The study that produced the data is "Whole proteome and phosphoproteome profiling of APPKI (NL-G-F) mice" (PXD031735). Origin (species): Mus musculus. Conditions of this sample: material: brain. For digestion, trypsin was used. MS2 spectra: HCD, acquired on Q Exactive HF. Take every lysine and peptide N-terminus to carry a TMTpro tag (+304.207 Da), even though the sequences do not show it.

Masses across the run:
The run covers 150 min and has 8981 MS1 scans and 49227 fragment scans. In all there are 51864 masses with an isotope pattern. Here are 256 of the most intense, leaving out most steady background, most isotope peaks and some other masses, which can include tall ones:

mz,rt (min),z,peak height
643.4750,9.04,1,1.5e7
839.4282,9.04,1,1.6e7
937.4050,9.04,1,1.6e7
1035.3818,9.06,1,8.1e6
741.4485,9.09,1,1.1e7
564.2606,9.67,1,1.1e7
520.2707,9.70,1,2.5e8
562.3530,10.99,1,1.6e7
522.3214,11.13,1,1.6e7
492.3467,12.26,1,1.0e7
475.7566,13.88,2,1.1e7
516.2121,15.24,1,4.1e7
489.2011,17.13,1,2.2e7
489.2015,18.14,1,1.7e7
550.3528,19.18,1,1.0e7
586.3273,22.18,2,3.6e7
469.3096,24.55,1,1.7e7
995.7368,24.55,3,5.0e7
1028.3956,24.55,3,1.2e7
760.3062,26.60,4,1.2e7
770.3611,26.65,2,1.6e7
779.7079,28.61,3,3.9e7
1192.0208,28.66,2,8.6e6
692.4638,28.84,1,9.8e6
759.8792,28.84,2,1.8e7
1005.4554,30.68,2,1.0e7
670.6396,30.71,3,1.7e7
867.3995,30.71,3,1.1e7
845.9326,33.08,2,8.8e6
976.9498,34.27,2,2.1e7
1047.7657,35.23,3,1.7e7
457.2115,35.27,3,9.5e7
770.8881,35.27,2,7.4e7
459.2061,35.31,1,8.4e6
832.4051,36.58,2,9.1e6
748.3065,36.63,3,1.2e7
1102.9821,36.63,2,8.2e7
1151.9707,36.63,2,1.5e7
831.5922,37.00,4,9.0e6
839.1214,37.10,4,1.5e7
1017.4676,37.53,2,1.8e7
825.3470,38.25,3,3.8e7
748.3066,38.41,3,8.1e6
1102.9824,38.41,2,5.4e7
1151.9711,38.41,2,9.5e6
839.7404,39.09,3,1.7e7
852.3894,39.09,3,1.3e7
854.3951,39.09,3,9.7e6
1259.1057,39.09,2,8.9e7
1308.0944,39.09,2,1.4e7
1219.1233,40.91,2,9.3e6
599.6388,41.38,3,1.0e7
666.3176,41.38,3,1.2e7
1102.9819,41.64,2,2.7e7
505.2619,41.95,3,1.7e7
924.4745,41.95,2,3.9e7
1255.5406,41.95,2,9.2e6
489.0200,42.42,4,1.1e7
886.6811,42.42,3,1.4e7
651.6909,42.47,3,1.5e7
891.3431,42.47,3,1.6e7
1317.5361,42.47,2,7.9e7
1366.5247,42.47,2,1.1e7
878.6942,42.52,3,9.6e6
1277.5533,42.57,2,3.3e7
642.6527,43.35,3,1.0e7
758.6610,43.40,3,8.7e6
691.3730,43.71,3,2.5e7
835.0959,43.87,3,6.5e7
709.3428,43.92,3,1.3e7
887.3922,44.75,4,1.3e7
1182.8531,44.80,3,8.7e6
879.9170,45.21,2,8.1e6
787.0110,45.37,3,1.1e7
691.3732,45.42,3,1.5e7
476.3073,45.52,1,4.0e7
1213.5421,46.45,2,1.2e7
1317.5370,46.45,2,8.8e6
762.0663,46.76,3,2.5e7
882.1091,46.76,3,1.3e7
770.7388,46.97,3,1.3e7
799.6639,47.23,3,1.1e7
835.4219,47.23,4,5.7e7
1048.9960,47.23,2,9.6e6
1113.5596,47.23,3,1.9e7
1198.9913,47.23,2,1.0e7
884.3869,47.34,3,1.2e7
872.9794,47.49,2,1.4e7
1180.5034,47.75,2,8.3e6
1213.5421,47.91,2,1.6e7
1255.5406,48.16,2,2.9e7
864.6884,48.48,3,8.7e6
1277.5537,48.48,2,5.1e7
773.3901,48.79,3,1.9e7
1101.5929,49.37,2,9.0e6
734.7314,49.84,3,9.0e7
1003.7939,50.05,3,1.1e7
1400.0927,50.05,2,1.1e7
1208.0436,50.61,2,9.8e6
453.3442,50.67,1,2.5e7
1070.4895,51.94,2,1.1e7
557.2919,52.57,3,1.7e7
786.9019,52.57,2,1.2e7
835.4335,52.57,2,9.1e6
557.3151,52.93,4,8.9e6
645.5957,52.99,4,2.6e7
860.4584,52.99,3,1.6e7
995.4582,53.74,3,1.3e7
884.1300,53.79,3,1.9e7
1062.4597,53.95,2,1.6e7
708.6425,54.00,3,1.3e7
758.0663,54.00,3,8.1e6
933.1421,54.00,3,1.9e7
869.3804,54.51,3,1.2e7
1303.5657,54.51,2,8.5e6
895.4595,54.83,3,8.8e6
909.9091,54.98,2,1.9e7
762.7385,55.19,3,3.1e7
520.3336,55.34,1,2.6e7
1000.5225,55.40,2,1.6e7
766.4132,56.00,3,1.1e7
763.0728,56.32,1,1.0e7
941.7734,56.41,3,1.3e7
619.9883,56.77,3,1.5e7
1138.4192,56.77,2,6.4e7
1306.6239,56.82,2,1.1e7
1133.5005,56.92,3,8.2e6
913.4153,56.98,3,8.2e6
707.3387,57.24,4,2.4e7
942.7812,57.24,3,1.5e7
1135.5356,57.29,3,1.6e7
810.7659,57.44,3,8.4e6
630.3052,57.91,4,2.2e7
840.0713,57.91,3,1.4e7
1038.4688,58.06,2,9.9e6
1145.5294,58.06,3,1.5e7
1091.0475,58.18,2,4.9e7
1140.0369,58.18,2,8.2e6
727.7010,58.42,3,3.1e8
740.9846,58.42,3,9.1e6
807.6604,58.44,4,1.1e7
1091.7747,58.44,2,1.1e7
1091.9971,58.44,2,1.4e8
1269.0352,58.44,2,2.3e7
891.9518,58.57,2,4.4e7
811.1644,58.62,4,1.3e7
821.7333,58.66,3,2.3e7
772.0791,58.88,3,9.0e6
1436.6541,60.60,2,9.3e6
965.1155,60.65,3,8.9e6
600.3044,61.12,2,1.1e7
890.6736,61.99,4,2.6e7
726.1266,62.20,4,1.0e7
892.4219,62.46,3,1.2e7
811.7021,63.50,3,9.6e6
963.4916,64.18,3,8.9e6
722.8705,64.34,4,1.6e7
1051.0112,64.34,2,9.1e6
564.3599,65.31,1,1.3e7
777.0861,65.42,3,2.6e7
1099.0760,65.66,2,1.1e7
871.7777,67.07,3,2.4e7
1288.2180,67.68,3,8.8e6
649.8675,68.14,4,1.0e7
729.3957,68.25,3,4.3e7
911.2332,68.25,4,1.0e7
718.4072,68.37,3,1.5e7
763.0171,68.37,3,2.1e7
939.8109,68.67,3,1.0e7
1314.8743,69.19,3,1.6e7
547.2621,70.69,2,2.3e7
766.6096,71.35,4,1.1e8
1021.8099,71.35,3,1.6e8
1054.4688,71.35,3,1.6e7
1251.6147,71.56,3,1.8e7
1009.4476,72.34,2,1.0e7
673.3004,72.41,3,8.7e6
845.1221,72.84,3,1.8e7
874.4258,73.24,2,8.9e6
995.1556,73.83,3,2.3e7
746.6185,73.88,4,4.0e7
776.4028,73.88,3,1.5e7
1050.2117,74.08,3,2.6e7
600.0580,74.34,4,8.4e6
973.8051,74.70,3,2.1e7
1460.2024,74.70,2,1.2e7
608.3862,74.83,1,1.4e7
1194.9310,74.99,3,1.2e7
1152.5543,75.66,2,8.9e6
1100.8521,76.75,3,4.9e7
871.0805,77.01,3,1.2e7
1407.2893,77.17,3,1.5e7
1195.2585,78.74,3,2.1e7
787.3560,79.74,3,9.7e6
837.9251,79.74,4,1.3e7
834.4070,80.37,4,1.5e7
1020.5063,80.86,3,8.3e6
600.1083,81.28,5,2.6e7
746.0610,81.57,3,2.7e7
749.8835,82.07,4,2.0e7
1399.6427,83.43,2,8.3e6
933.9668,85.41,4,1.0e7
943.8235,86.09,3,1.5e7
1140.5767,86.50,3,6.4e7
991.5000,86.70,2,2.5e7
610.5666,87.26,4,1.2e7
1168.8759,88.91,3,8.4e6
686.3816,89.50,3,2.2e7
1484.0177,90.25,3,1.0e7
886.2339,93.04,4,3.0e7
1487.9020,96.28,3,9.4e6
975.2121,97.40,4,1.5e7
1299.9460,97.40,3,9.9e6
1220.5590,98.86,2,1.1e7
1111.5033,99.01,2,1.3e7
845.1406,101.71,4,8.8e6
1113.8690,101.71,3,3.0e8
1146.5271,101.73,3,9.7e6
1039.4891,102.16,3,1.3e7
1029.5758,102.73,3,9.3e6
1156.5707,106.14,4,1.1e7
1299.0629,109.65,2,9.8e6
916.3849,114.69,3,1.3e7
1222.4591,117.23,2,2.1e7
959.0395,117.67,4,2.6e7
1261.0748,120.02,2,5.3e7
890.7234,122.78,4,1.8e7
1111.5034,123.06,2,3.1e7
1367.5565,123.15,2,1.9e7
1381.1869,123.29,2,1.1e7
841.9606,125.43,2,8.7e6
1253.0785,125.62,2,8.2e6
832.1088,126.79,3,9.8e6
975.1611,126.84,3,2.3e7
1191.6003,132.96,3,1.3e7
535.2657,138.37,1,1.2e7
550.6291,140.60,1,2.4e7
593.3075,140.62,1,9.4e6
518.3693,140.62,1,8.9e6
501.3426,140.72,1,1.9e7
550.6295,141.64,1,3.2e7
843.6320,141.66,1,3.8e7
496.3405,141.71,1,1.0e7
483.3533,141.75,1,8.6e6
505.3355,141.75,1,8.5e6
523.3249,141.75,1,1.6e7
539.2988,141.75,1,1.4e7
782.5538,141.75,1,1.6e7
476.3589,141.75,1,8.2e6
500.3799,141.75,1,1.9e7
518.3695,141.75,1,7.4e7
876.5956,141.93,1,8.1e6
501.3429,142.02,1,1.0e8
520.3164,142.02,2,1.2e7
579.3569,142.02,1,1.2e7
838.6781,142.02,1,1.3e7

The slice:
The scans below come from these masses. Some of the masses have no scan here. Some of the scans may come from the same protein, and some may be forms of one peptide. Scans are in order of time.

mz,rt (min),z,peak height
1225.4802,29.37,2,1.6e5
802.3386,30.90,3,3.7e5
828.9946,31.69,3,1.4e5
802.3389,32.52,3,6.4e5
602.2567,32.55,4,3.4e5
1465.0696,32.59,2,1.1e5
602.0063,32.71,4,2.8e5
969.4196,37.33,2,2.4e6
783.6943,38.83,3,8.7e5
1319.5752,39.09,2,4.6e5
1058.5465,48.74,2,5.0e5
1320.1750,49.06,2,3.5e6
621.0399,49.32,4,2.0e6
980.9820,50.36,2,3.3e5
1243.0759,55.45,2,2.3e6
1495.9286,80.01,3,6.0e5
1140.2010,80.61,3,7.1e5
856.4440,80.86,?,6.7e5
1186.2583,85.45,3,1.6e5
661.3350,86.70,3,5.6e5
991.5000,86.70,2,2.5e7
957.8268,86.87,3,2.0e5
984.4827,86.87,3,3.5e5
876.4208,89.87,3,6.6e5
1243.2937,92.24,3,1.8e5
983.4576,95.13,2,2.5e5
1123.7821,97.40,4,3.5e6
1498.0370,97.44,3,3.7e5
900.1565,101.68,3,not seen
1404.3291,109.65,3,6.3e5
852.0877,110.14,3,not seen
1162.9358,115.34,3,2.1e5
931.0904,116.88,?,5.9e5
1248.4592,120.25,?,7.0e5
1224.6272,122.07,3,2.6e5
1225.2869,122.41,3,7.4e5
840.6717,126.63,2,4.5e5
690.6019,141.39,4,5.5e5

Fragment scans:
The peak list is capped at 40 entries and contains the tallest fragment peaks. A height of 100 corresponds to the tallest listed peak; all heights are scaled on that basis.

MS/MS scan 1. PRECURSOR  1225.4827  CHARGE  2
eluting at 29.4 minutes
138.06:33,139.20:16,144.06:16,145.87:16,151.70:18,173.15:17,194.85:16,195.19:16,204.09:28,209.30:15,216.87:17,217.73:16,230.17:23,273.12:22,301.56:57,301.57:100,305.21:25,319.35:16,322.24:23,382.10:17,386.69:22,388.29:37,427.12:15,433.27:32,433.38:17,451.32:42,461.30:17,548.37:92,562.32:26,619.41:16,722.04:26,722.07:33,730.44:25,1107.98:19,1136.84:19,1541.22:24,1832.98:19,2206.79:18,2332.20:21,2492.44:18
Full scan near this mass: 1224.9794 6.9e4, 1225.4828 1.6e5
Peaks accounted for: y2 (548.37) | y1 (451.32) | b1 (433.27) | b2 (562.32) | y4-H2O (730.44) | whole tag (305.21) | y3 (619.41)
Matches:
1. QES[Phospho]S[Phospho]DDDDDDDEAPK as its M+1 isotope: 70%
From: Chromodomain-helicase-DNA-binding protein 2 (Chd2, E9PZM4), if the peptide is right

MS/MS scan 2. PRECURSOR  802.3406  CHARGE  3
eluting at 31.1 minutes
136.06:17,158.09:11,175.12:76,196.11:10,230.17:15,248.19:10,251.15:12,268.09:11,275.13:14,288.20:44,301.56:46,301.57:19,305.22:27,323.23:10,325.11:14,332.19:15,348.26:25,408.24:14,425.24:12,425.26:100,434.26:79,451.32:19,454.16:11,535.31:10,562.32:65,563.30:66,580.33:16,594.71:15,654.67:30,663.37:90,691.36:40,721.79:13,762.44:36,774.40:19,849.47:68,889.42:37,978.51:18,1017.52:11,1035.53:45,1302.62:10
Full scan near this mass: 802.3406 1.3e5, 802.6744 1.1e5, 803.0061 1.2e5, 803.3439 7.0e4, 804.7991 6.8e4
Peaks accounted for: y3 (425.26) | y5 (663.37) | b1 (434.26) | y1 (175.12) | y7 (849.47) | b2 (563.30) | y4 (562.32) | y9 (1035.53) | y2 (288.20) | b3 (691.36) | b5-H3PO4 (889.42) | y6 (762.44) | whole tag (305.22) | b4-H3PO4 (774.40) | y8 (978.51) | y5++ (332.19) | y3-NH3 (408.24) | int(HH) (275.13) | y7++ (425.24) | int(HI) (251.15) | y9-H2O (1017.52) | y1-NH3 (158.09) | a2 (535.31)
Matches:
1. EEQT[Phospho]DTS[Phospho]DGESVTHHIR: 50%
2. EEQTDT[Phospho]S[Phospho]DGESVTHHIR: 25%
3. EEQT[Phospho]DT[Phospho]SDGESVTHHIR: 25%
From: Guanine nucleotide-binding protein-like 1 (Gnl1, P36916)

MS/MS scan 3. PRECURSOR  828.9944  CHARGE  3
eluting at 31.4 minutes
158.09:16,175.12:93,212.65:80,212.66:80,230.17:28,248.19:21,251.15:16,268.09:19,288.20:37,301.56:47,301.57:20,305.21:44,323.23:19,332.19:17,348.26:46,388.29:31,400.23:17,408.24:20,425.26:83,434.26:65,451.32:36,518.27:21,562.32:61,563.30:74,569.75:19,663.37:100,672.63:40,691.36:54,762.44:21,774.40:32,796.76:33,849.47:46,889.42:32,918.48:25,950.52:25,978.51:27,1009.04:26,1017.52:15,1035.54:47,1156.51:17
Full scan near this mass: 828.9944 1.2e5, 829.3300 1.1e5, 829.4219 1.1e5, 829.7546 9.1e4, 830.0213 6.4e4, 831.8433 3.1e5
Peaks accounted for: y5 (663.37) | y1 (175.12) | y3 (425.26) | b2 (563.30) | b1 (434.26) | y4 (562.32) | b3 (691.36) | y9 (1035.54) | y7 (849.47) | whole tag (305.21) | y2 (288.20) | b4-H3PO4 (774.40) | b5-H3PO4 (889.42) | y8 (978.51) | y9++ (518.27) | y6 (762.44) | y3-NH3 (408.24) | y5++ (332.19) | y1-NH3 (158.09) | int(HI) (251.15) | y9-H2O (1017.52)
Matches:
1. EEQT[Phospho]DT[Phospho]S[Phospho]DGESVTHHIR: 98%
From: Guanine nucleotide-binding protein-like 1 (Gnl1, P36916)

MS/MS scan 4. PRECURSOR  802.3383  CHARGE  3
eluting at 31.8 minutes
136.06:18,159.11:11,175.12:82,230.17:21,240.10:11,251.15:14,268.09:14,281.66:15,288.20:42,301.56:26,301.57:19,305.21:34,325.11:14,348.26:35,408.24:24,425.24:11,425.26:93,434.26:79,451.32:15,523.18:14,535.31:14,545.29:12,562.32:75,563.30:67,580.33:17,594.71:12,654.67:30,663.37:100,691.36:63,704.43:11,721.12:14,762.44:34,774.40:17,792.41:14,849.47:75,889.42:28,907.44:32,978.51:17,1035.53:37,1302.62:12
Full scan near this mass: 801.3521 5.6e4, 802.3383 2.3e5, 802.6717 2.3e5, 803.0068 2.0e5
Relative to scan 3, this peptide measures about 79.97 Da lighter. Shared peaks include that scan's y2, y3, y4, y5, y6, y7, y8 and y9.
Peaks accounted for: y5 (663.37) | y3 (425.26) | y1 (175.12) | b1 (434.26) | y4 (562.32) | y7 (849.47) | b2 (563.30) | b3 (691.36) | y2 (288.20) | y9 (1035.53) | y6 (762.44) | whole tag (305.21) | b5 (907.44) | b5-H2O (889.42) | y3-NH3 (408.24) | b4-H2O (774.40) | y8 (978.51) | y4++ (281.66) | b4 (792.41) | a2 (535.31) | int(HI) (251.15) | b2-H2O (545.29) | y7++ (425.24)
Matches:
1. EEQTDT[Phospho]S[Phospho]DGESVTHHIR: 98%
From: Guanine nucleotide-binding protein-like 1 (Gnl1, P36916)

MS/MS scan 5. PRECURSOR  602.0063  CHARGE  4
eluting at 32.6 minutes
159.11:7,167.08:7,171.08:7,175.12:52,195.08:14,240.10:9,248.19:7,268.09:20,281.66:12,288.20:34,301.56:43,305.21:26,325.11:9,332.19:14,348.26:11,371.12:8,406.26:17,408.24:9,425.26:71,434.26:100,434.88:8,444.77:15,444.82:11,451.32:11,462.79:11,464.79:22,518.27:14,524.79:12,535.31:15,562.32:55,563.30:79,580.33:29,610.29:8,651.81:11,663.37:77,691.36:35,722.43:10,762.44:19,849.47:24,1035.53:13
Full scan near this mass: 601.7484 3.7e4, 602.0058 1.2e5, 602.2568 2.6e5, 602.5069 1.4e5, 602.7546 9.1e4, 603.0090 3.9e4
Same neutral mass as scan 4, in a different charge state. The peaks in common include that scan's y2, y3, y4, y4++, y5, y6, y7 and y9.
Peaks accounted for: b1 (434.26) | b2 (563.30) | y5 (663.37) | y3 (425.26) | y4 (562.32) | y1 (175.12) | b3 (691.36) | y2 (288.20) | whole tag (305.21) | y7 (849.47) | y6 (762.44) | a1 (406.26) | a2 (535.31) | y9++ (518.27) | y5++ (332.19) | y9 (1035.53) | y4++ (281.66) | y3-NH3 (408.24) | y11-H3PO4++ (610.29)
Matches:
1. EEQTDT[Phospho]S[Phospho]DGESVTHHIR: 75%
2. EEQT[Phospho]DTS[Phospho]DGESVTHHIR: 20%
From: Guanine nucleotide-binding protein-like 1 (Gnl1, P36916)

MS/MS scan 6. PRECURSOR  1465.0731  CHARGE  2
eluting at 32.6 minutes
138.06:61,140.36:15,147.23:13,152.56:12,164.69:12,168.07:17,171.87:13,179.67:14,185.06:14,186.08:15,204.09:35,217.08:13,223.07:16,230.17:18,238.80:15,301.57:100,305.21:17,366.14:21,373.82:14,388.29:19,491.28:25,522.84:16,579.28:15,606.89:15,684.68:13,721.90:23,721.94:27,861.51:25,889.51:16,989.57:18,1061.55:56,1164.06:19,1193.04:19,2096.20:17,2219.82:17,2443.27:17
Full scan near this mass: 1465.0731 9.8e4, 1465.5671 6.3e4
Peaks accounted for: b7 (1061.55) | b2 (491.28) | a5 (861.51) | whole tag (305.21) | b5 (889.51)
Matches:
1. ADRLEGDRS[Phospho]EGS[Phospho]GQENENEDEE: 60%
From: DDB1- and CUL4-associated factor 6 (Dcaf6, Q9DC22), if the peptide is right

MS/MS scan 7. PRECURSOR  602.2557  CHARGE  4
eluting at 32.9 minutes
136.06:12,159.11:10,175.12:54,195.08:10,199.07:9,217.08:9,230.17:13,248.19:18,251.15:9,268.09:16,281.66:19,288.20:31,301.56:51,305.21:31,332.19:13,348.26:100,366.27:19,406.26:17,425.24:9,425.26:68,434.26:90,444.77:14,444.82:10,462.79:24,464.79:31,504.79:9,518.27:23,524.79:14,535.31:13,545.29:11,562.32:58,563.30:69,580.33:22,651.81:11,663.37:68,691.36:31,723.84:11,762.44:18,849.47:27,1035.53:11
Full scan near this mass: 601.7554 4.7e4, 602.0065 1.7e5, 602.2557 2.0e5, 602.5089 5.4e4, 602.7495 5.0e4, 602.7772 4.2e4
Peaks accounted for: b1 (434.26) | b2 (563.30) | y3 (425.26) | y5 (663.37) | y4 (562.32) | y1 (175.12) | whole tag (305.21) | y2 (288.20) | b3 (691.36) | y7 (849.47) | y9++ (518.27) | y4++ (281.66) | y6 (762.44) | a1 (406.26) | y5++ (332.19) | a2 (535.31) | b2-H2O (545.29) | y9 (1035.53) | y7++ (425.24) | int(HI) (251.15) | int(TD) (217.08) | int(TD-H2O) (199.07)
Matches:
1. EEQTDT[Phospho]S[Phospho]DGESVTHHIR as its M+1 isotope: 35%
2. EEQT[Phospho]DTS[Phospho]DGESVTHHIR as its M+1 isotope: 30%
3. EEQT[Phospho]DT[Phospho]SDGESVTHHIR as its M+1 isotope: 30%
From: Guanine nucleotide-binding protein-like 1 (Gnl1, P36916)

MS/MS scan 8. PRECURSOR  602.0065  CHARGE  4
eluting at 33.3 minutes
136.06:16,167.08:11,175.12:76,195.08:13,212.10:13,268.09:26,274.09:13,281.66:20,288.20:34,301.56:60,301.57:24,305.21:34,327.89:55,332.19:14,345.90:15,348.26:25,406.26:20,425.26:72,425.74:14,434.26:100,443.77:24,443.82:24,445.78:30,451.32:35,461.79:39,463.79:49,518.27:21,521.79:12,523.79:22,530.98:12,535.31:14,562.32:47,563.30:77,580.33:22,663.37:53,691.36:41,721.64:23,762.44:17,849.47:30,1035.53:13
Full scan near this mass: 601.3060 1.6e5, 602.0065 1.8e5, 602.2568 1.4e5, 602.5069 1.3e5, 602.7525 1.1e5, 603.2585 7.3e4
The same neutral mass as scan 4, at another charge, but 2 min later. Recurring here: scan 4's y2, y3, y4, y4++, y5, y6, y7 and y9.
Peaks accounted for: b1 (434.26) | b2 (563.30) | y1 (175.12) | y3 (425.26) | y5 (663.37) | y4 (562.32) | b3 (691.36) | whole tag (305.21) | y2 (288.20) | y7 (849.47) | y9++ (518.27) | a1 (406.26) | y4++ (281.66) | y6 (762.44) | y5++ (332.19) | a2 (535.31) | y9 (1035.53)
Matches:
1. EEQTDT[Phospho]S[Phospho]DGESVTHHIR: 60%
2. EEQT[Phospho]DTS[Phospho]DGESVTHHIR: 20%
3. EEQT[Phospho]DT[Phospho]SDGESVTHHIR: 20%
From: Guanine nucleotide-binding protein-like 1 (Gnl1, P36916)

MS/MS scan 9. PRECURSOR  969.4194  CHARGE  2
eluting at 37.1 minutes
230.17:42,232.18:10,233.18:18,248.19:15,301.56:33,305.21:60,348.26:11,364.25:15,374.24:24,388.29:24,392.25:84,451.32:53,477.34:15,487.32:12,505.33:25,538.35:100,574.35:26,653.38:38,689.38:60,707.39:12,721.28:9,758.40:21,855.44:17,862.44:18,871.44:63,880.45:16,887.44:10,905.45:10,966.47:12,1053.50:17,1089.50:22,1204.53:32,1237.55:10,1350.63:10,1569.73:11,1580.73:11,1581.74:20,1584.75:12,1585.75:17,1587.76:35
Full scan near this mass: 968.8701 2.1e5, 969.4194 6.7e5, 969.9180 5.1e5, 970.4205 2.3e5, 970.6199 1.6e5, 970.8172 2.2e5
Peaks accounted for: y2 (538.35) | b1 (392.25) | whole tag (305.21) | b4-H3PO4 (689.38) | y1 (451.32) | y3 (653.38) | b3-H3PO4 (574.35) | b2 (505.33) | y7-H3PO4 (1053.50) | y5 (855.44) | a1 (364.25) | a2 (477.34) | b2-H2O (487.32) | y6-H2O (966.47)
Matches:
1. SLS[Phospho]DS[Phospho]ESDDSK: 65%
2. SLS[Phospho]DSES[Phospho]DDSK: 25%
From: Chromobox protein homolog 3 (Cbx3, P23198)

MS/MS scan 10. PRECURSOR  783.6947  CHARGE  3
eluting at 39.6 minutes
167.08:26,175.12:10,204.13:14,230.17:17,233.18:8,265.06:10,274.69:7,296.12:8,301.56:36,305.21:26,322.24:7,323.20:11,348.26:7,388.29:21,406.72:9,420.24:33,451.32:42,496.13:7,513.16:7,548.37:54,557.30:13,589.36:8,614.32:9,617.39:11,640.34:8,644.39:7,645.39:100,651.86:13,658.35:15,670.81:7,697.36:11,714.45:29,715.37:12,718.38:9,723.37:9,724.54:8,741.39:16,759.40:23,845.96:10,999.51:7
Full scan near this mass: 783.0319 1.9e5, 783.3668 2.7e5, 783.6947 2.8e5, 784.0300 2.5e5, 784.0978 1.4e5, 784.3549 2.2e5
Peaks accounted for: y2 (548.37) | y1 (451.32) | b1 (420.24) | y4-H3PO4 (714.45) | whole tag (305.21) | b4 (759.40) | b4-H2O (741.39) | b3 (658.35) | b2 (557.30) | y3 (715.37) | y3-H3PO4 (617.39) | y3-H2O (697.36) | int(PS[Phospho]) (265.06) | y4++ (406.72) | b3-H2O (640.34) | y2++ (274.69) | b10-H3PO4++ (670.81)
Matches:
1. DHTTPS[Phospho]ENGDVPS[Phospho]PK: 90%
2. DHTT[Phospho]PSENGDVPS[Phospho]PK: 5%
From: UPF0606 protein KIAA1549 (Kiaa1549, Q68FD9)

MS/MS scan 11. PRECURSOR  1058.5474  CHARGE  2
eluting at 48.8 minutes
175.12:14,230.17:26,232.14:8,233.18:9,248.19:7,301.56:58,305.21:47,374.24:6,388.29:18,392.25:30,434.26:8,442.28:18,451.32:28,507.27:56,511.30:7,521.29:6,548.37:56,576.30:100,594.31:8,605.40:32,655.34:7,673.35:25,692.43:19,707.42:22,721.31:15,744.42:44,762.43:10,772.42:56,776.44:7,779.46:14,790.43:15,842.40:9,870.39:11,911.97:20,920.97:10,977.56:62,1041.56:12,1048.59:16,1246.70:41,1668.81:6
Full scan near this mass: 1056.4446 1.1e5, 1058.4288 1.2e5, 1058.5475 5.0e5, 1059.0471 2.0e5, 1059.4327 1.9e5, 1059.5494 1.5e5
Peaks accounted for: b3-H3PO4 (576.30) | y7 (977.56) | b5-H3PO4 (772.42) | y2 (548.37) | b2 (507.27) | whole tag (305.21) | y10 (1246.70) | y3 (605.40) | b1 (392.25) | y1 (451.32) | b4-H3PO4 (673.35) | y4 (692.43) | y8 (1048.59) | y5 (779.46) | b8-H3PO4 (1041.56) | b5 (870.39) | y5-NH3 (762.43) | a5 (842.40)
Matches:
1. SDS[Phospho]PVPTAPTSSGPK: 99%
From: N(6)-adenosine-methyltransferase catalytic subunit METTL3 (Mettl3, Q8C3P7)

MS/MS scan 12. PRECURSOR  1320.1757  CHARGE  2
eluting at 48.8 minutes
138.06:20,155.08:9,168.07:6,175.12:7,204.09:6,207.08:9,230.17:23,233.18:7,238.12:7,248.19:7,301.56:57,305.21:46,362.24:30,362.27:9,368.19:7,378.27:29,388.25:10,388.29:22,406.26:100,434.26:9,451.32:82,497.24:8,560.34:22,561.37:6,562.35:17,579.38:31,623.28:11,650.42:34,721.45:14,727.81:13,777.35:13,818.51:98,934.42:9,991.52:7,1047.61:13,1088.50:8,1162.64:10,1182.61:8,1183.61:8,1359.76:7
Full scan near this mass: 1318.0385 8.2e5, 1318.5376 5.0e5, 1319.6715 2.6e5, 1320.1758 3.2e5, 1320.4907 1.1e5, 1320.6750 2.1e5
Peaks accounted for: b1 (406.26) | y5 (818.51) | y1 (451.32) | whole tag (305.21) | y3 (650.42) | y2 (579.38) | a1 (378.27) | b3 (560.34) | y2-NH3 (562.35) | y4 (721.45) | y7 (1047.61) | y8 (1162.64) | int(PG) (155.08) | b10-H3PO4 iso1 (1183.61) | int(PPSSQ) (497.24) | b10-H3PO4 (1182.61) | int(QPAA) (368.19) | y2-H2O (561.37)
Matches:
1. TPGPPSSQGS[Phospho]PVDTQPAAQK as its M+1 isotope: 50%
2. TPGPPS[Phospho]SQGSPVDTQPAAQK as its M+1 isotope: 25%
3. TPGPPSS[Phospho]QGSPVDTQPAAQK as its M+1 isotope: 20%
From: Synaptojanin-1 (Synj1, Q8CHC4)

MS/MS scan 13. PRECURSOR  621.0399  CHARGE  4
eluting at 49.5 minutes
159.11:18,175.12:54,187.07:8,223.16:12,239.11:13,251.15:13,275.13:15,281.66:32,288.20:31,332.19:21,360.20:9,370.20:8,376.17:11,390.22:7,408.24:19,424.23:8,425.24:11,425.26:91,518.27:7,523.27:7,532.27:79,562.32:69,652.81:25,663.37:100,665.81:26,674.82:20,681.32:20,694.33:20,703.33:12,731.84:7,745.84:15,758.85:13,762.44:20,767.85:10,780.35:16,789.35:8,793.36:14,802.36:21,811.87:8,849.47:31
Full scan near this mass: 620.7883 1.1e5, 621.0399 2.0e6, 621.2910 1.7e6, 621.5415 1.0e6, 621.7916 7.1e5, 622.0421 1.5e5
Peaks accounted for: y5 (663.37) | y3 (425.26) | b6++ (532.27) | y4 (562.32) | y1 (175.12) | y4++ (281.66) | y2 (288.20) | y7 (849.47) | y5++ (332.19) | y6 (762.44) | b9-H3PO4++ (674.82) | y3-NH3 (408.24) | int(HH) (275.13) | int(TH) (239.11) | int(HI) (251.15) | b10-H3PO4++ (703.33) | int(HI-CO) (223.16) | y7++ (425.24) | int(THH) (376.17) | b11-H3PO4++ (767.85) | b3++ (360.20) | int(GE) (187.07) | b4++ (424.23) | b6-H2O++ (523.27) | y9++ (518.27)
Matches:
1. REEQTDTS[Phospho]DGESVTHHIR: 45%
2. REEQTDT[Phospho]SDGESVTHHIR: 35%
3. REEQT[Phospho]DTSDGESVTHHIR: 20%
From: Guanine nucleotide-binding protein-like 1 (Gnl1, P36916)

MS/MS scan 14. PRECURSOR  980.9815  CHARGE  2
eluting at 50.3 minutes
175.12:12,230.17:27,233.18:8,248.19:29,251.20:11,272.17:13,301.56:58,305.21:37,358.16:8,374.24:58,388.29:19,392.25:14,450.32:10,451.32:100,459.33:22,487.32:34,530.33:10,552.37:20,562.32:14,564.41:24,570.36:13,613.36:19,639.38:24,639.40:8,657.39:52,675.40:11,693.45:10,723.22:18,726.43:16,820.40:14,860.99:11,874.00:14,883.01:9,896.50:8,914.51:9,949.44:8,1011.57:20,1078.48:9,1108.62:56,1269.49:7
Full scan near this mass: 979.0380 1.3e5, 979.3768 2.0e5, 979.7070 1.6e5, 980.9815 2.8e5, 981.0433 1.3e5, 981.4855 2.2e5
Peaks accounted for: y1 (451.32) | y8 (1108.62) | whole tag (305.21) | b2-H3PO4 (487.32) | y2 (552.37) | y7 (1011.57) | y4 (726.43) | y6 (914.51) | y3 (639.40) | y6-H2O (896.50)
Matches:
1. S[Phospho]ITS[Phospho]PPSTSSTK: 60%
2. SIT[Phospho]S[Phospho]PPSTSSTK: 30%
3. S[Phospho]IT[Phospho]SPPSTSSTK: 5%
From: Nuclear factor 1 X-type (Nfix, P70257)

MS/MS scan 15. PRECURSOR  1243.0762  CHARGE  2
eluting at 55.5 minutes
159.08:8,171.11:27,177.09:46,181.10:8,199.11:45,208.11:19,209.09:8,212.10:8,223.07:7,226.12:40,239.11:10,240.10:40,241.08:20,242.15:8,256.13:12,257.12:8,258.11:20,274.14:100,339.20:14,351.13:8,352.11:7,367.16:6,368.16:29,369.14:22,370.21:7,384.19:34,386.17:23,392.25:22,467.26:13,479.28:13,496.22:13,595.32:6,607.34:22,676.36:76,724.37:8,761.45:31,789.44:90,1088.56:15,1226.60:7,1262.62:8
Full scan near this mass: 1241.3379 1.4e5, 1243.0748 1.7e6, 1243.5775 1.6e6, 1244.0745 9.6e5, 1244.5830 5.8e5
Peaks accounted for: y3 (274.14) | b5-H3PO4 (789.44) | b4-H3PO4 (676.36) | y2 (177.09) | int(PT) (199.11) | int(PQ) (226.12) | int(QE-H2O) (240.10) | y4-H2O (384.19) | int(QQE-H2O) (368.16) | int(PT-CO) (171.11) | int(QQE) (386.17) | b3 (607.34) | b1 (392.25) | int(QE) (258.11) | b8-H3PO4 (1088.56) | int(PQL) (339.20) | b2 (479.28) | int(PQLQ) (467.26) | y3-H2O (256.13) | int(QQ) (257.12) | b10-H3PO4 (1262.62) | int(QL) (242.15) | y2-H2O (159.08) | int(PT-H2O) (181.10) | int(PQLQQE) (724.37) | int(QLQ) (370.21) | int(PQLQQ) (595.32)
Matches:
1. SSQS[Phospho]LPSDSSPQLQQEQPTG: 50%
2. SSQSLPSDSS[Phospho]PQLQQEQPTG: 25%
3. SSQSLPS[Phospho]DSSPQLQQEQPTG: 5%
From: Synaptojanin-1 (Synj1, Q8CHC4)

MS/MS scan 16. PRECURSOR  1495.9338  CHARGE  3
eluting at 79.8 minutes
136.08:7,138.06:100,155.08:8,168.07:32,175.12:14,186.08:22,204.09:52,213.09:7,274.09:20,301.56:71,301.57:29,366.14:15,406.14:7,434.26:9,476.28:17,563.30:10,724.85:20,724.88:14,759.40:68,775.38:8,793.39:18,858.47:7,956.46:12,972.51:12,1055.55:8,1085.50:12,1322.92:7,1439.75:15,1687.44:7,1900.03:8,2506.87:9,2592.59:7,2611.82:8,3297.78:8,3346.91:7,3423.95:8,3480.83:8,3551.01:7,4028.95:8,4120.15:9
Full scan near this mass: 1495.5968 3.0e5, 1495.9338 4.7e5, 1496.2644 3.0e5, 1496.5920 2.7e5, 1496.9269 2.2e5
Peaks accounted for: y7 (759.40) | b4 (793.39) | y4 (476.28) | y1 (175.12) | b6 (1085.50) | b5 (956.46) | y9 (972.51) | b2 (563.30) | b1 (434.26) | b4-H2O (775.38) | y10-CH4SO (1055.55) | immonium Y (136.08) | y8 (858.47)
Matches:
1. EETEYEYS[Phospho]GSEEEDDSHGEEGEPSS[Phospho]IM[Oxidation]NVPGESTLR as its M+1 isotope: 15%
2. EETEYEYS[Phospho]GSEEEDDSHGEEGEPS[Phospho]SIM[Oxidation]NVPGESTLR as its M+1 isotope: 10%
3. EETEYEYSGS[Phospho]EEEDDSHGEEGEPSS[Phospho]IM[Oxidation]NVPGESTLR as its M+1 isotope: 10%
4. EETEYEYSGSEEEDDS[Phospho]HGEEGEPSS[Phospho]IM[Oxidation]NVPGESTLR as its M+1 isotope: 10%
From: Misshapen-like kinase 1 (Mink1, Q9JM52), if the peptide is right

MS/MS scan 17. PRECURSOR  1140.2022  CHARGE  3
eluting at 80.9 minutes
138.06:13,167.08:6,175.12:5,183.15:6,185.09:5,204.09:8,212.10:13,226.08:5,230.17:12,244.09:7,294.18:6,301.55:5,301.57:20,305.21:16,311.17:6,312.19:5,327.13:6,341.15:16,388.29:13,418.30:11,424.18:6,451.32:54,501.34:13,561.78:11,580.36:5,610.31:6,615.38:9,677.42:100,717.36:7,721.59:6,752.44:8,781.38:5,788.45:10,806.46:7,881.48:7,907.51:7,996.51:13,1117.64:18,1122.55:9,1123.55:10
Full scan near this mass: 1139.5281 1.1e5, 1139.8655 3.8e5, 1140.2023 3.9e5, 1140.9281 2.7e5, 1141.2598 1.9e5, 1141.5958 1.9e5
Peaks accounted for: y3 (677.42) | y1 (451.32) | y7 (1117.64) | whole tag (305.21) | int(NEP) (341.15) | b6-H3PO4 (996.51) | b2-H3PO4 (501.34) | int(PN) (212.10) | b1 (418.30) | y4-H2O (788.45) | b3-H3PO4 (615.38) | b4-H3PO4 (752.44) | int(NE) (244.09) | b5-H3PO4 (881.48) | y4 (806.46) | y5 (907.51) | int(TPL-H2O) (294.18) | int(PVN) (311.17) | y2 (580.36) | int(NE-H2O) (226.08) | int(TPL) (312.19)
Matches:
1. IT[Phospho]NHEDGS[Phospho]PVNEPNETTPLTEPEK as its M+2 isotope: 50%
2. IT[Phospho]NHEDGSPVNEPNETT[Phospho]PLTEPEK as its M+2 isotope: 40%
3. IT[Phospho]NHEDGSPVNEPNET[Phospho]TPLTEPEK as its M+2 isotope: 10%
From: Neural cell adhesion molecule 2 (Ncam2, O35136)

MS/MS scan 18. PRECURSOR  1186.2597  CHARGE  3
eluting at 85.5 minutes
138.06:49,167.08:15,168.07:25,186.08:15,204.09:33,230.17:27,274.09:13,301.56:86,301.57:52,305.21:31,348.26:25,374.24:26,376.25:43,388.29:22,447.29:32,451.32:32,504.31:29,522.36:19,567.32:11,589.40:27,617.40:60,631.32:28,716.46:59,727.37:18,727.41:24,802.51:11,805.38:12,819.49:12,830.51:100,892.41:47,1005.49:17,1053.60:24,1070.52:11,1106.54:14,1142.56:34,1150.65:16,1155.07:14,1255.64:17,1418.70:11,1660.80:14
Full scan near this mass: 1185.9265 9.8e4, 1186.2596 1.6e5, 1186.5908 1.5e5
Peaks accounted for: b6 (830.51) | b4 (617.40) | b5 (716.46) | y9 (892.41) | b1 (376.25) | y11 (1142.56) | b2 (447.29) | whole tag (305.21) | b3 (504.31) | y6 (631.32) | a4 (589.40) | a1 (348.26) | b9-H3PO4 (1053.60) | y12 (1255.64) | y10 (1005.49) | b10-H3PO4 (1150.65) | y21++ (1155.07) | y15 (1660.80) | y20++ (1106.54) | y8 (805.38) | y13 (1418.70) | a6 (802.51)
Matches:
1. AAGLVNPGS[Phospho]PPPPTQQNQYIHISSSPQSSGR: 99%
From: Ataxin-1 (Atxn1, P54254)

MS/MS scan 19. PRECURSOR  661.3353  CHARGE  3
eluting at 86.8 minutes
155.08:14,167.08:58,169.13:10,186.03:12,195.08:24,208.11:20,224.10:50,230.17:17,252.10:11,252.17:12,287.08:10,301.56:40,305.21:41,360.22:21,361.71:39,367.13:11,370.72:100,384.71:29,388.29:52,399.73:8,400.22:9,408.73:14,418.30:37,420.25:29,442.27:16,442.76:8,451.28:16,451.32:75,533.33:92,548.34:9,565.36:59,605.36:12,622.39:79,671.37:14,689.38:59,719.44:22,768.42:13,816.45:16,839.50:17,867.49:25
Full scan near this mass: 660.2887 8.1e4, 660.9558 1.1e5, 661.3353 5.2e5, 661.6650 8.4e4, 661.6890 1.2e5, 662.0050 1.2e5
Peaks accounted for: b2 (533.33) | y3 (622.39) | y1 (451.32) | b4-H3PO4 (689.38) | y2 (565.36) | whole tag (305.21) | b1 (418.30) | y4 (719.44) | y4++ (360.22) | y6-H3PO4++ (451.28) | int(PG) (155.08) | y3-NH3 (605.36) | y2-NH3 (548.34)
Matches:
1. LDSS[Phospho]PVLS[Phospho]PGNK: 90%
2. LDS[Phospho]SPVLS[Phospho]PGNK: 10%
From: Misshapen-like kinase 1 (Mink1, Q9JM52)

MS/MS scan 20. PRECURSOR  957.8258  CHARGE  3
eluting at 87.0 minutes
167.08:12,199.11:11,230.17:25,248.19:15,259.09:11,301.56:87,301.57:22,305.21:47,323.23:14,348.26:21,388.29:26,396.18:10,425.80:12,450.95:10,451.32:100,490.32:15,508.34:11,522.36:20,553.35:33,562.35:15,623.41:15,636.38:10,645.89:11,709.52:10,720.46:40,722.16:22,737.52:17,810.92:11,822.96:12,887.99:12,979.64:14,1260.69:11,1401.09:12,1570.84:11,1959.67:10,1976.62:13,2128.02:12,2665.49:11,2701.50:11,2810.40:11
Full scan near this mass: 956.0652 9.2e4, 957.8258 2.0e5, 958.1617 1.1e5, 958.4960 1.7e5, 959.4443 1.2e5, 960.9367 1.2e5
Peaks accounted for: y1 (451.32) | whole tag (305.21) | y4 (720.46) | b5-H3PO4++ (553.35) | y2 (522.36) | b1 (737.52) | y3 (623.41) | b3++ (490.32) | b3 (979.64) | b10-H3PO4++ (822.96) | b2++ (425.80) | y12-H3PO4 (1570.84) | a1 (709.52)
Matches:
1. KLEGS[Phospho]PSPEEELS[Phospho]PTAK: 85%
2. KLEGSPS[Phospho]PEEELS[Phospho]PTAK: 10%
From: Uncharacterized protein KIAA0232 (Kiaa0232, Q80U59)

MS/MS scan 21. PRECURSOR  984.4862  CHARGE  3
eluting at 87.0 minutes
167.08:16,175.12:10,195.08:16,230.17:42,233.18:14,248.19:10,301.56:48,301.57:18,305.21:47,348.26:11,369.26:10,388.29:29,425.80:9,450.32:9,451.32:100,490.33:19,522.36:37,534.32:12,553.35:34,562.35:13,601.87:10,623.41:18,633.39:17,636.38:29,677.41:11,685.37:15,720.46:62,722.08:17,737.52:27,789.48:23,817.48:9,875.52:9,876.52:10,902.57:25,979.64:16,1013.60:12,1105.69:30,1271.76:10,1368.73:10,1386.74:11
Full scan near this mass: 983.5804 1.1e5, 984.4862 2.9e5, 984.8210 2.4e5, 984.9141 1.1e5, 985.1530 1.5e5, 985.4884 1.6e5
Against scan 20, this peptide measures about 79.98 Da heavier. The peaks in common include that scan's b1, b2++, b3, b3++, y1, y2, y3 and y4.
Peaks accounted for: y1 (451.32) | y4 (720.46) | whole tag (305.21) | y2 (522.36) | b5-H3PO4++ (553.35) | b5-H3PO4 (1105.69) | b1 (737.52) | y6-H3PO4 (902.57) | y5-H3PO4 (789.48) | b3++ (490.33) | y3 (623.41) | b3 (979.64) | b7-H3PO4++ (685.37) | y10-H3PO4 (1386.74) | b1++ (369.26) | b6-H3PO4++ (601.87) | b2++ (425.80)
Matches:
1. KLEGS[Phospho]PS[Phospho]PEEELS[Phospho]PTAK: 98%
From: Uncharacterized protein KIAA0232 (Kiaa0232, Q80U59)

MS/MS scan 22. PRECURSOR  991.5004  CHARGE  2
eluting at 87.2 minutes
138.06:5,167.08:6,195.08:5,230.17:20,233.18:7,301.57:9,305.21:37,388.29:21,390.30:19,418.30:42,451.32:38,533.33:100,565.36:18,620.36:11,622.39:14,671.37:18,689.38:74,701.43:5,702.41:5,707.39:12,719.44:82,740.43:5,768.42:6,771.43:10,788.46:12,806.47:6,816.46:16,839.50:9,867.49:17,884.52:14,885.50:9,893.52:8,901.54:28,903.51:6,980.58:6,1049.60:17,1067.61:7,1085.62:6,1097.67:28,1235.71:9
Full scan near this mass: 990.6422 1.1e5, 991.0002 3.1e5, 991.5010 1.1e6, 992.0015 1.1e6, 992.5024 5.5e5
The same neutral mass as scan 19, at another charge and at about the same time. The peaks in common include scan 19's b1, b2, y1, y2, y3 and y4.
Peaks accounted for: b2 (533.33) | y4 (719.44) | b4-H3PO4 (689.38) | b1 (418.30) | y1 (451.32) | whole tag (305.21) | y8-H3PO4 (1097.67) | y6-H3PO4 (901.54) | a1 (390.30) | y2 (565.36) | y3 (622.39) | y5-H3PO4 (788.46) | b3 (620.36) | b6-H3PO4 (885.50) | y4-NH3 (702.41) | y4-H2O (701.43)
Matches:
1. LDSS[Phospho]PVLS[Phospho]PGNK: 99%
From: Misshapen-like kinase 1 (Mink1, Q9JM52)

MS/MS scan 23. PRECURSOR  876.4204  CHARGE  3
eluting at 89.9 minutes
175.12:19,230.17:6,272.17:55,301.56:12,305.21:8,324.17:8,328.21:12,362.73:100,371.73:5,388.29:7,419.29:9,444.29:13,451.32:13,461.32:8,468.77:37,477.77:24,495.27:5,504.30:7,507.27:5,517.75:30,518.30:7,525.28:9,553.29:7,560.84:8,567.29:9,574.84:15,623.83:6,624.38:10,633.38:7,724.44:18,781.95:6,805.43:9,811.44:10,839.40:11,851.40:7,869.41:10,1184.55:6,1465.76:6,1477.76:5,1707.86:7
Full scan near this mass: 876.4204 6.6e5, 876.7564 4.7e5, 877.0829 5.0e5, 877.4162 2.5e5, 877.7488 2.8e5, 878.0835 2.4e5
Peaks accounted for: b4-H3PO4++ (362.73) | y2 (272.17) | b6-H3PO4++ (468.77) | b6++ (517.75) | y1 (175.12) | b4-H3PO4 (724.44) | b8-H3PO4++ (574.84) | b3++ (328.21) | b9-H3PO4++ (624.38) | y8-H3PO4 (869.41) | y5-H3PO4 (525.28) | b7++ (567.29) | whole tag (305.21) | b1 (461.32) | b7-H3PO4++ (518.30) | y16-H3PO4 (1707.86) | y11-H3PO4 (1184.55) | b8++ (623.83) | b12-H3PO4++ (781.95)
Matches:
1. RPPS[Phospho]PDVIVLSDSEQPSS[Phospho]PR: 85%
2. RPPS[Phospho]PDVIVLSDSEQPS[Phospho]SPR: 10%
From: Transcriptional repressor p66 alpha (Gatad2a, Q8CHY6)

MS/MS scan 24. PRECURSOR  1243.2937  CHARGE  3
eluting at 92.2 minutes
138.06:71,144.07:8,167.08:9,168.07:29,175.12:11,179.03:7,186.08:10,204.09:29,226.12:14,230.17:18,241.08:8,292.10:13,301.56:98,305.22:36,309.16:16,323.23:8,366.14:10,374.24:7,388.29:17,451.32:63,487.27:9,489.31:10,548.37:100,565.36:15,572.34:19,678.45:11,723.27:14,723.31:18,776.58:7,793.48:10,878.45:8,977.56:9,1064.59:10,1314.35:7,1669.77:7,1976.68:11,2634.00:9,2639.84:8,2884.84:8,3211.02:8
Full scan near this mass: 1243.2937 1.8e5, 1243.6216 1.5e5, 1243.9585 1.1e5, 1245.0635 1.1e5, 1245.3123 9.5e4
Peaks accounted for: y1 (451.32) | whole tag (305.22) | y2 (565.36) | y3 (678.45) | y7 (1064.59) | y4 (793.48) | y6 (977.56) | b6 (878.45)
Matches:
1. SAQGTES[Phospho]GKDSEQENGLGSLSPSDLNK: 30%
2. SAQGTESGKDSEQENGLGS[Phospho]LSPSDLNK: 30%
3. SAQGTESGKDS[Phospho]EQENGLGSLSPSDLNK: 20%
From: Telomerase-binding protein EST1A (Smg6, P61406), if the peptide is right

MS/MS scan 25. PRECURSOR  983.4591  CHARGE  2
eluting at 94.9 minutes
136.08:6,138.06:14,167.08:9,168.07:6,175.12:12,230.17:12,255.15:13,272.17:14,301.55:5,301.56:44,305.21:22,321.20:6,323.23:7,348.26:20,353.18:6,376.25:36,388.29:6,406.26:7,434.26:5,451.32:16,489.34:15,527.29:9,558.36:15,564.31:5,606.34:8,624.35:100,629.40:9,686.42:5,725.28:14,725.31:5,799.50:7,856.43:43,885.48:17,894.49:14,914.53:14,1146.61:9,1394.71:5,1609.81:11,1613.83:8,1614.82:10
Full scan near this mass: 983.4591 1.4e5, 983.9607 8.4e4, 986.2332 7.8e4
Peaks accounted for: y6 (624.35) | y8-H3PO4 (856.43) | b1 (376.25) | whole tag (305.21) | a1 (348.26) | b3-H3PO4 (558.36) | b2 (489.34) | y2 (272.17) | b7-H3PO4 (914.53) | y2-NH3 (255.15) | y1 (175.12) | y5 (527.29) | b4-H3PO4 (629.40) | y6-H2O (606.34) | b6-H3PO4 (799.50) | int(PPSA) (353.18) | immonium Y (136.08) | b5-H3PO4 (686.42)
Matches:
1. ALS[Phospho]AGLDYS[Phospho]PPSAPR: 99%
From: Ataxin-1 (Atxn1, P54254)

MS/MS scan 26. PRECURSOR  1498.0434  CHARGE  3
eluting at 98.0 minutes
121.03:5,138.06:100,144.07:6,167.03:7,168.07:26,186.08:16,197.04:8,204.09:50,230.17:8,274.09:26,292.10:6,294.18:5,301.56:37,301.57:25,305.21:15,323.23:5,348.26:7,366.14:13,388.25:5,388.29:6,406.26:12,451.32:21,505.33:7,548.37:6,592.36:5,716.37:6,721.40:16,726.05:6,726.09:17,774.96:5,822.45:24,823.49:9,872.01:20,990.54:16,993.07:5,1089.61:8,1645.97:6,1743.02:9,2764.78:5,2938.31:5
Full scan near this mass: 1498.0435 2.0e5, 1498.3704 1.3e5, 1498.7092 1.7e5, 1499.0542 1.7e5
Peaks accounted for: b5 (822.45) | y1 (451.32) | y13++ (872.01) | b7 (990.54) | b4 (721.40) | whole tag (305.21) | b1 (406.26) | y12++ (823.49) | y13 (1743.02) | b8 (1089.61) | b2 (505.33) | y12 (1645.97) | b3 (592.36) | y11++ (774.96) | int(VPP) (294.18)
Matches:
1. TVSETPAVPPVS[Phospho]EDEDDDDDAT[Phospho]PPPVIAPRPEHTK: 90%
From: a variant or close relative of Serine/threonine-protein kinase PAK 1 (Pak1, O88643)

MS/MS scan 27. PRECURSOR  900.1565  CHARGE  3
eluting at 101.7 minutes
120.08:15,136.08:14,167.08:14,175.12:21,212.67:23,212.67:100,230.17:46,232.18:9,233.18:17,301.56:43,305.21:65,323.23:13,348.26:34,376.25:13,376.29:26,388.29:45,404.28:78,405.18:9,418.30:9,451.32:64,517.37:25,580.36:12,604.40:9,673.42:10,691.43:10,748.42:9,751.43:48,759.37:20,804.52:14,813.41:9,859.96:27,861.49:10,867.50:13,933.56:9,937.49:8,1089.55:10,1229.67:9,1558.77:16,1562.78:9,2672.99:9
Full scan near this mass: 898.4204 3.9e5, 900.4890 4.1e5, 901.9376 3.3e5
Peaks accounted for: b1 (404.28) | whole tag (305.21) | y1 (451.32) | y4 (751.43) | a1 (376.29) | b2 (517.37) | b5 (804.52) | parent-H3PO4+++ (867.50) | y2 (580.36) | b4 (691.43) | b4-H2O (673.42) | b6 (933.56) | b3 (604.40) | y6 (937.49)
Matches:
1. VISSIEQKTS[Phospho]ADGNEK: 70%
2. VISSIEQKT[Phospho]SADGNEK: 30%
From: 14-3-3 protein gamma (Ywhag, P61982)

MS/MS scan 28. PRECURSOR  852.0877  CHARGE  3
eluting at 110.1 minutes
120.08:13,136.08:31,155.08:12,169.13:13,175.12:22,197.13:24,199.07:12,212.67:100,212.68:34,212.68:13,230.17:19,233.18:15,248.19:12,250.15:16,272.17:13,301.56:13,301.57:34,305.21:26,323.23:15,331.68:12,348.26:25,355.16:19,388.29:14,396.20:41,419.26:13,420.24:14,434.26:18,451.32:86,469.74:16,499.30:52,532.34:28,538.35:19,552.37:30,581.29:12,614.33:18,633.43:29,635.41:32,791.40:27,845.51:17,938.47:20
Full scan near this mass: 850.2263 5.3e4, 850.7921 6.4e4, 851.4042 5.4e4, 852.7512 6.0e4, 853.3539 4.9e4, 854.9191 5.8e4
Peaks accounted for: y1 (451.32) | b2 (499.30) | b4++ (396.20) | immonium Y (136.08) | y2 (552.37) | b4 (791.40) | whole tag (305.21) | b5 (938.47) | b5++ (469.74) | b2++ (250.15) | immonium F (120.08) | b3++ (331.68)
Matches:
1. GHYEFPVVDDLS[Phospho]SGDTK: 45%
2. GHYEFPVVDDLSS[Phospho]GDTK: 45%
From: UPF0606 protein KIAA1549 (Kiaa1549, Q68FD9)

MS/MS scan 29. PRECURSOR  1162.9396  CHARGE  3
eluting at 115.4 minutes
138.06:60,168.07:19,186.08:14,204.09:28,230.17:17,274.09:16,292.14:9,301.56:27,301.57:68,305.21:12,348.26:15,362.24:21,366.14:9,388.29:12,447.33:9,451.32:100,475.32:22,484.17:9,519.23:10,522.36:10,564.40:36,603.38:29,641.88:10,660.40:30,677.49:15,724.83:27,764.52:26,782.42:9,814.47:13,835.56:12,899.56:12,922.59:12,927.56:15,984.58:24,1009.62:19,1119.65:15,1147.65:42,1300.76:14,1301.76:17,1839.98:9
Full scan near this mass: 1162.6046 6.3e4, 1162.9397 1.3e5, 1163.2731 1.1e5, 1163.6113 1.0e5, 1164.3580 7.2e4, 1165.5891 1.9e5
Peaks accounted for: y1 (451.32) | b9 (1147.65) | y2 (564.40) | b4 (660.40) | b3 (603.38) | y4 (764.52) | b8 (984.58) | b2 (475.32) | b1 (362.24) | y7 (1009.62) | y10 iso1 (1301.76) | y3 (677.49) | b7 (927.56) | a9 (1119.65) | y10 (1300.76) | b6 (814.47) | whole tag (305.21) | y6 (922.59) | y5 (835.56) | a7 (899.56) | y10-H2O++ (641.88) | int(PGH) (292.14) | a2 (447.33)
Matches:
1. GLQGPGLGYPTS[Phospho]STEDLQPGHSSASLIK as its M+1 isotope: 30%
2. GLQGPGLGYPTSS[Phospho]TEDLQPGHSSASLIK as its M+1 isotope: 30%
3. GLQGPGLGYPTSST[Phospho]EDLQPGHSSASLIK as its M+1 isotope: 20%
4. GLQGPGLGYPT[Phospho]SSTEDLQPGHSSASLIK as its M+1 isotope: 20%
From: UPF0606 protein KIAA1549 (Kiaa1549, Q68FD9)

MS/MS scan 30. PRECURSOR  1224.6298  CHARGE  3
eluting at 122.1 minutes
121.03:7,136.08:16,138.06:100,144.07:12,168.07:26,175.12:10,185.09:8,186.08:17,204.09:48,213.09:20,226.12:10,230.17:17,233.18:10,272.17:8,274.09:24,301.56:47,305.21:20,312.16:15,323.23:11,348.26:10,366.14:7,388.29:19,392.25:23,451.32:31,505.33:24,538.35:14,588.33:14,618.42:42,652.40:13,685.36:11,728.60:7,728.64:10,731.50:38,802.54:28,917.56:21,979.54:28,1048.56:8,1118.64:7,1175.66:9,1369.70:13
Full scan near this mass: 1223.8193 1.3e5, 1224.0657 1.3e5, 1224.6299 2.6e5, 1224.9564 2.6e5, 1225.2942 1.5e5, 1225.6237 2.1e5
Peaks accounted for: b3 (618.42) | b4 (731.50) | y1 (451.32) | b5 (802.54) | y6 (979.54) | b2 (505.33) | b1 (392.25) | b6 (917.56) | int(PD) (213.09) | whole tag (305.21) | immonium Y (136.08) | int(PDV) (312.16) | y2 (538.35) | y3 (652.40) | y10-H3PO4 (1369.70) | y10-H3PO4++ (685.36) | int(QP) (226.12) | b9 (1175.66) | int(PS) (185.09) | y7-H3PO4 (1048.56) | b8 (1118.64)
Matches:
1. SLLLADSNGYTNLPDVVQPSHS[Phospho]PTENSK: 85%
From: Misshapen-like kinase 1 (Mink1, Q9JM52)

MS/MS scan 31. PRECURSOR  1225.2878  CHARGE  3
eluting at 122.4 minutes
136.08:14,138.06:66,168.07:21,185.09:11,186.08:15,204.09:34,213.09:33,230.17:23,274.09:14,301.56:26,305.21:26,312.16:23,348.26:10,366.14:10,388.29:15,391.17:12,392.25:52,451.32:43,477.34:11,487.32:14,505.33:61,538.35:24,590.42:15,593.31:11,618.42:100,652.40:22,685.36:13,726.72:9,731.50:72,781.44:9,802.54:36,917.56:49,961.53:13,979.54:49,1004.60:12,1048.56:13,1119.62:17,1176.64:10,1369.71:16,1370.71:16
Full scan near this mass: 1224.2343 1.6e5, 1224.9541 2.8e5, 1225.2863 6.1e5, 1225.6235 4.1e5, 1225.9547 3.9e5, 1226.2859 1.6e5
Peaks accounted for: b3 (618.42) | b4 (731.50) | b2 (505.33) | b1 (392.25) | b6 (917.56) | y6 (979.54) | y1 (451.32) | b5 (802.54) | int(PD) (213.09) | whole tag (305.21) | y2 (538.35) | int(PDV) (312.16) | y3 (652.40) | y10-H3PO4 iso1 (1370.71) | y10-H3PO4 (1369.71) | a3 (590.42) | immonium Y (136.08) | b2-H2O (487.32) | y7-H3PO4 (1048.56) | y10-H3PO4++ (685.36) | y6-H2O (961.53) | b7 (1004.60) | y8-H3PO4++ (593.31) | a2 (477.34) | int(PS) (185.09) | y4 (781.44)
Matches:
1. SLLLADSNGYTNLPDVVQPSHS[Phospho]PTENSK as its M+2 isotope: 98%
From: Misshapen-like kinase 1 (Mink1, Q9JM52)

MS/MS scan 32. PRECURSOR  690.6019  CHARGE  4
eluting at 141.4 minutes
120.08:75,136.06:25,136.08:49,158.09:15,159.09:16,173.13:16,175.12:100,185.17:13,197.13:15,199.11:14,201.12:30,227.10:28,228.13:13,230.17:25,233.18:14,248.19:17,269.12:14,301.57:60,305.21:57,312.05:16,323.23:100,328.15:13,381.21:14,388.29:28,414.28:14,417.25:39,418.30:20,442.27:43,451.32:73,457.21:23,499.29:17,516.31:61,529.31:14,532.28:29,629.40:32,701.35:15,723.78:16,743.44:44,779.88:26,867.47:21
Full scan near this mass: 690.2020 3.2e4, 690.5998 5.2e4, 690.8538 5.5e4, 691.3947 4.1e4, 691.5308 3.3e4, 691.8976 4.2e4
Peaks accounted for: y1 (175.12) | y4 (516.31) | whole tag (305.21) | y6 (743.44) | b1 (442.27) | y3 (417.25) | y5 (629.40) | b5-H3PO4 (867.47) | y1-NH3 (158.09) | a1 (414.28) | int(PET) (328.15)
Matches:
1. HQS[Phospho]LDSHPETASIDLNLVLER as its M+1 isotope: 70%
2. HQSLDS[Phospho]HPETASIDLNLVLER as its M+1 isotope: 15%
From: Rho guanine nucleotide exchange factor TIAM2 (Tiam2, Q6ZPF3)

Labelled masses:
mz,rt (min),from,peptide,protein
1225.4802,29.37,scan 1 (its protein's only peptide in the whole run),QES[Phospho]S[Phospho]DDDDDDDEAPK as its M+1 isotope (uncertain),"Chd2, if the peptide is right (rests on one peptide)"
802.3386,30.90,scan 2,EEQT[Phospho]DTS[Phospho]DGESVTHHIR (site uncertain),Gnl1
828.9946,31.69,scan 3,EEQT[Phospho]DT[Phospho]S[Phospho]DGESVTHHIR,Gnl1
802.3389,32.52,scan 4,EEQTDT[Phospho]S[Phospho]DGESVTHHIR,Gnl1
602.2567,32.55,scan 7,EEQTDT[Phospho]S[Phospho]DGESVTHHIR as its M+1 isotope (site uncertain),Gnl1
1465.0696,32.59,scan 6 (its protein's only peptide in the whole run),ADRLEGDRS[Phospho]EGS[Phospho]GQENENEDEE (uncertain),"Dcaf6, if the peptide is right (rests on one peptide)"
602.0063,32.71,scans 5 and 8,EEQTDT[Phospho]S[Phospho]DGESVTHHIR (site uncertain),Gnl1
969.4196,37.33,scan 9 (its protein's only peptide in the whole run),SLS[Phospho]DS[Phospho]ESDDSK (site uncertain),Cbx3 (rests on one peptide)
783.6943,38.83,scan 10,DHTTPS[Phospho]ENGDVPS[Phospho]PK (site uncertain),Kiaa1549
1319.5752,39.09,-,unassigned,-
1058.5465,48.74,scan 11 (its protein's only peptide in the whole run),SDS[Phospho]PVPTAPTSSGPK,Mettl3 (rests on one peptide)
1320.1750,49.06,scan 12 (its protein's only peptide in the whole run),TPGPPSSQGS[Phospho]PVDTQPAAQK as its M+1 isotope (site uncertain),Synj1 (rests on one peptide)
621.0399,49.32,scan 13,REEQTDTS[Phospho]DGESVTHHIR (site uncertain),Gnl1
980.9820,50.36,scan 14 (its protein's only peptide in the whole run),S[Phospho]ITS[Phospho]PPSTSSTK (site uncertain),Nfix (rests on one peptide)
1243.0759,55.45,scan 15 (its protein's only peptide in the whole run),SSQS[Phospho]LPSDSSPQLQQEQPTG (site uncertain),Synj1 (rests on one peptide)
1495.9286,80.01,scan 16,EETEYEYS[Phospho]GSEEEDDSHGEEGEPSS[Phospho]IM[Oxidation]NVPGESTLR as its M+1 isotope (only a guess),"Mink1, if the peptide is right"
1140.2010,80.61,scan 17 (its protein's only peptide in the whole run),IT[Phospho]NHEDGS[Phospho]PVNEPNETTPLTEPEK as its M+2 isotope (site uncertain),Ncam2 (rests on one peptide)
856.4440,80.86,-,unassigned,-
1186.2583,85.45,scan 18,AAGLVNPGS[Phospho]PPPPTQQNQYIHISSSPQSSGR,Atxn1
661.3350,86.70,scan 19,LDSS[Phospho]PVLS[Phospho]PGNK (site uncertain),Mink1
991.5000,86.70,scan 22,LDSS[Phospho]PVLS[Phospho]PGNK,Mink1
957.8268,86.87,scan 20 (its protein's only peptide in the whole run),KLEGS[Phospho]PSPEEELS[Phospho]PTAK (site uncertain),Kiaa0232 (rests on one peptide)
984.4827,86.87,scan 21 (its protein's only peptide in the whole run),KLEGS[Phospho]PS[Phospho]PEEELS[Phospho]PTAK,Kiaa0232 (rests on one peptide)
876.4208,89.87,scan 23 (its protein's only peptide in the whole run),RPPS[Phospho]PDVIVLSDSEQPSS[Phospho]PR (site uncertain),Gatad2a (rests on one peptide)
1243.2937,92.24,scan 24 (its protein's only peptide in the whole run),SAQGTES[Phospho]GKDSEQENGLGSLSPSDLNK (only a guess),"Smg6, if the peptide is right (rests on one peptide)"
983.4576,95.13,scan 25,ALS[Phospho]AGLDYS[Phospho]PPSAPR,Atxn1
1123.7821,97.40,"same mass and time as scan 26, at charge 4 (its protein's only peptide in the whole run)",TVSETPAVPPVS[Phospho]EDEDDDDDAT[Phospho]PPPVIAPRPEHTK,a variant or close relative of Pak1 (rests on one peptide)
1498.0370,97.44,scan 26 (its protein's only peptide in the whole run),TVSETPAVPPVS[Phospho]EDEDDDDDAT[Phospho]PPPVIAPRPEHTK,a variant or close relative of Pak1 (rests on one peptide)
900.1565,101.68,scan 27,VISSIEQKTS[Phospho]ADGNEK (site uncertain),Ywhag
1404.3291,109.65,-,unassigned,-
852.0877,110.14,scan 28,GHYEFPVVDDLS[Phospho]SGDTK (site uncertain),Kiaa1549
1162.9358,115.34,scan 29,GLQGPGLGYPTS[Phospho]STEDLQPGHSSASLIK as its M+1 isotope (site uncertain),Kiaa1549
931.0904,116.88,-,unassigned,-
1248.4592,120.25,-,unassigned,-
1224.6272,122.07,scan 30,SLLLADSNGYTNLPDVVQPSHS[Phospho]PTENSK,Mink1
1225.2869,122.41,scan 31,SLLLADSNGYTNLPDVVQPSHS[Phospho]PTENSK as its M+2 isotope,Mink1
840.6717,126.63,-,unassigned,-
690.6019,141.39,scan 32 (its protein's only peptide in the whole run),HQS[Phospho]LDSHPETASIDLNLVLER as its M+1 isotope (site uncertain),Tiam2 (rests on one peptide)

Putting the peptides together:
- Scans 2, 3, 4, 5, 7, 8 and 13: 2 peptides of Guanine nucleotide-binding protein-like 1 (Gnl1, P36916). These scans cover residues 44-61 of its 607 residues.
- Scans 10, 28 and 29: 3 peptides of UPF0606 protein KIAA1549 (Kiaa1549, Q68FD9). These scans cover residues 1372-1386, 1532-1548 and 1892-1919 of its 1940 residues.
- Scans 12 and 15: 2 peptides of Synaptojanin-1 (Synj1, Q8CHC4). These scans cover residues 1075-1094 and 1290-1309 of its 1574 residues.
- Scans 18 and 25: 2 peptides of Ataxin-1 (Atxn1, P54254). These scans cover residues 79-93 and 205-235 of its 791 residues.
- Scans 19, 22, 30 and 31: 2 peptides of Misshapen-like kinase 1 (Mink1, Q9JM52). These scans cover residues 743-754 and 873-900 of its 1308 residues. Scan 16 may belong here too.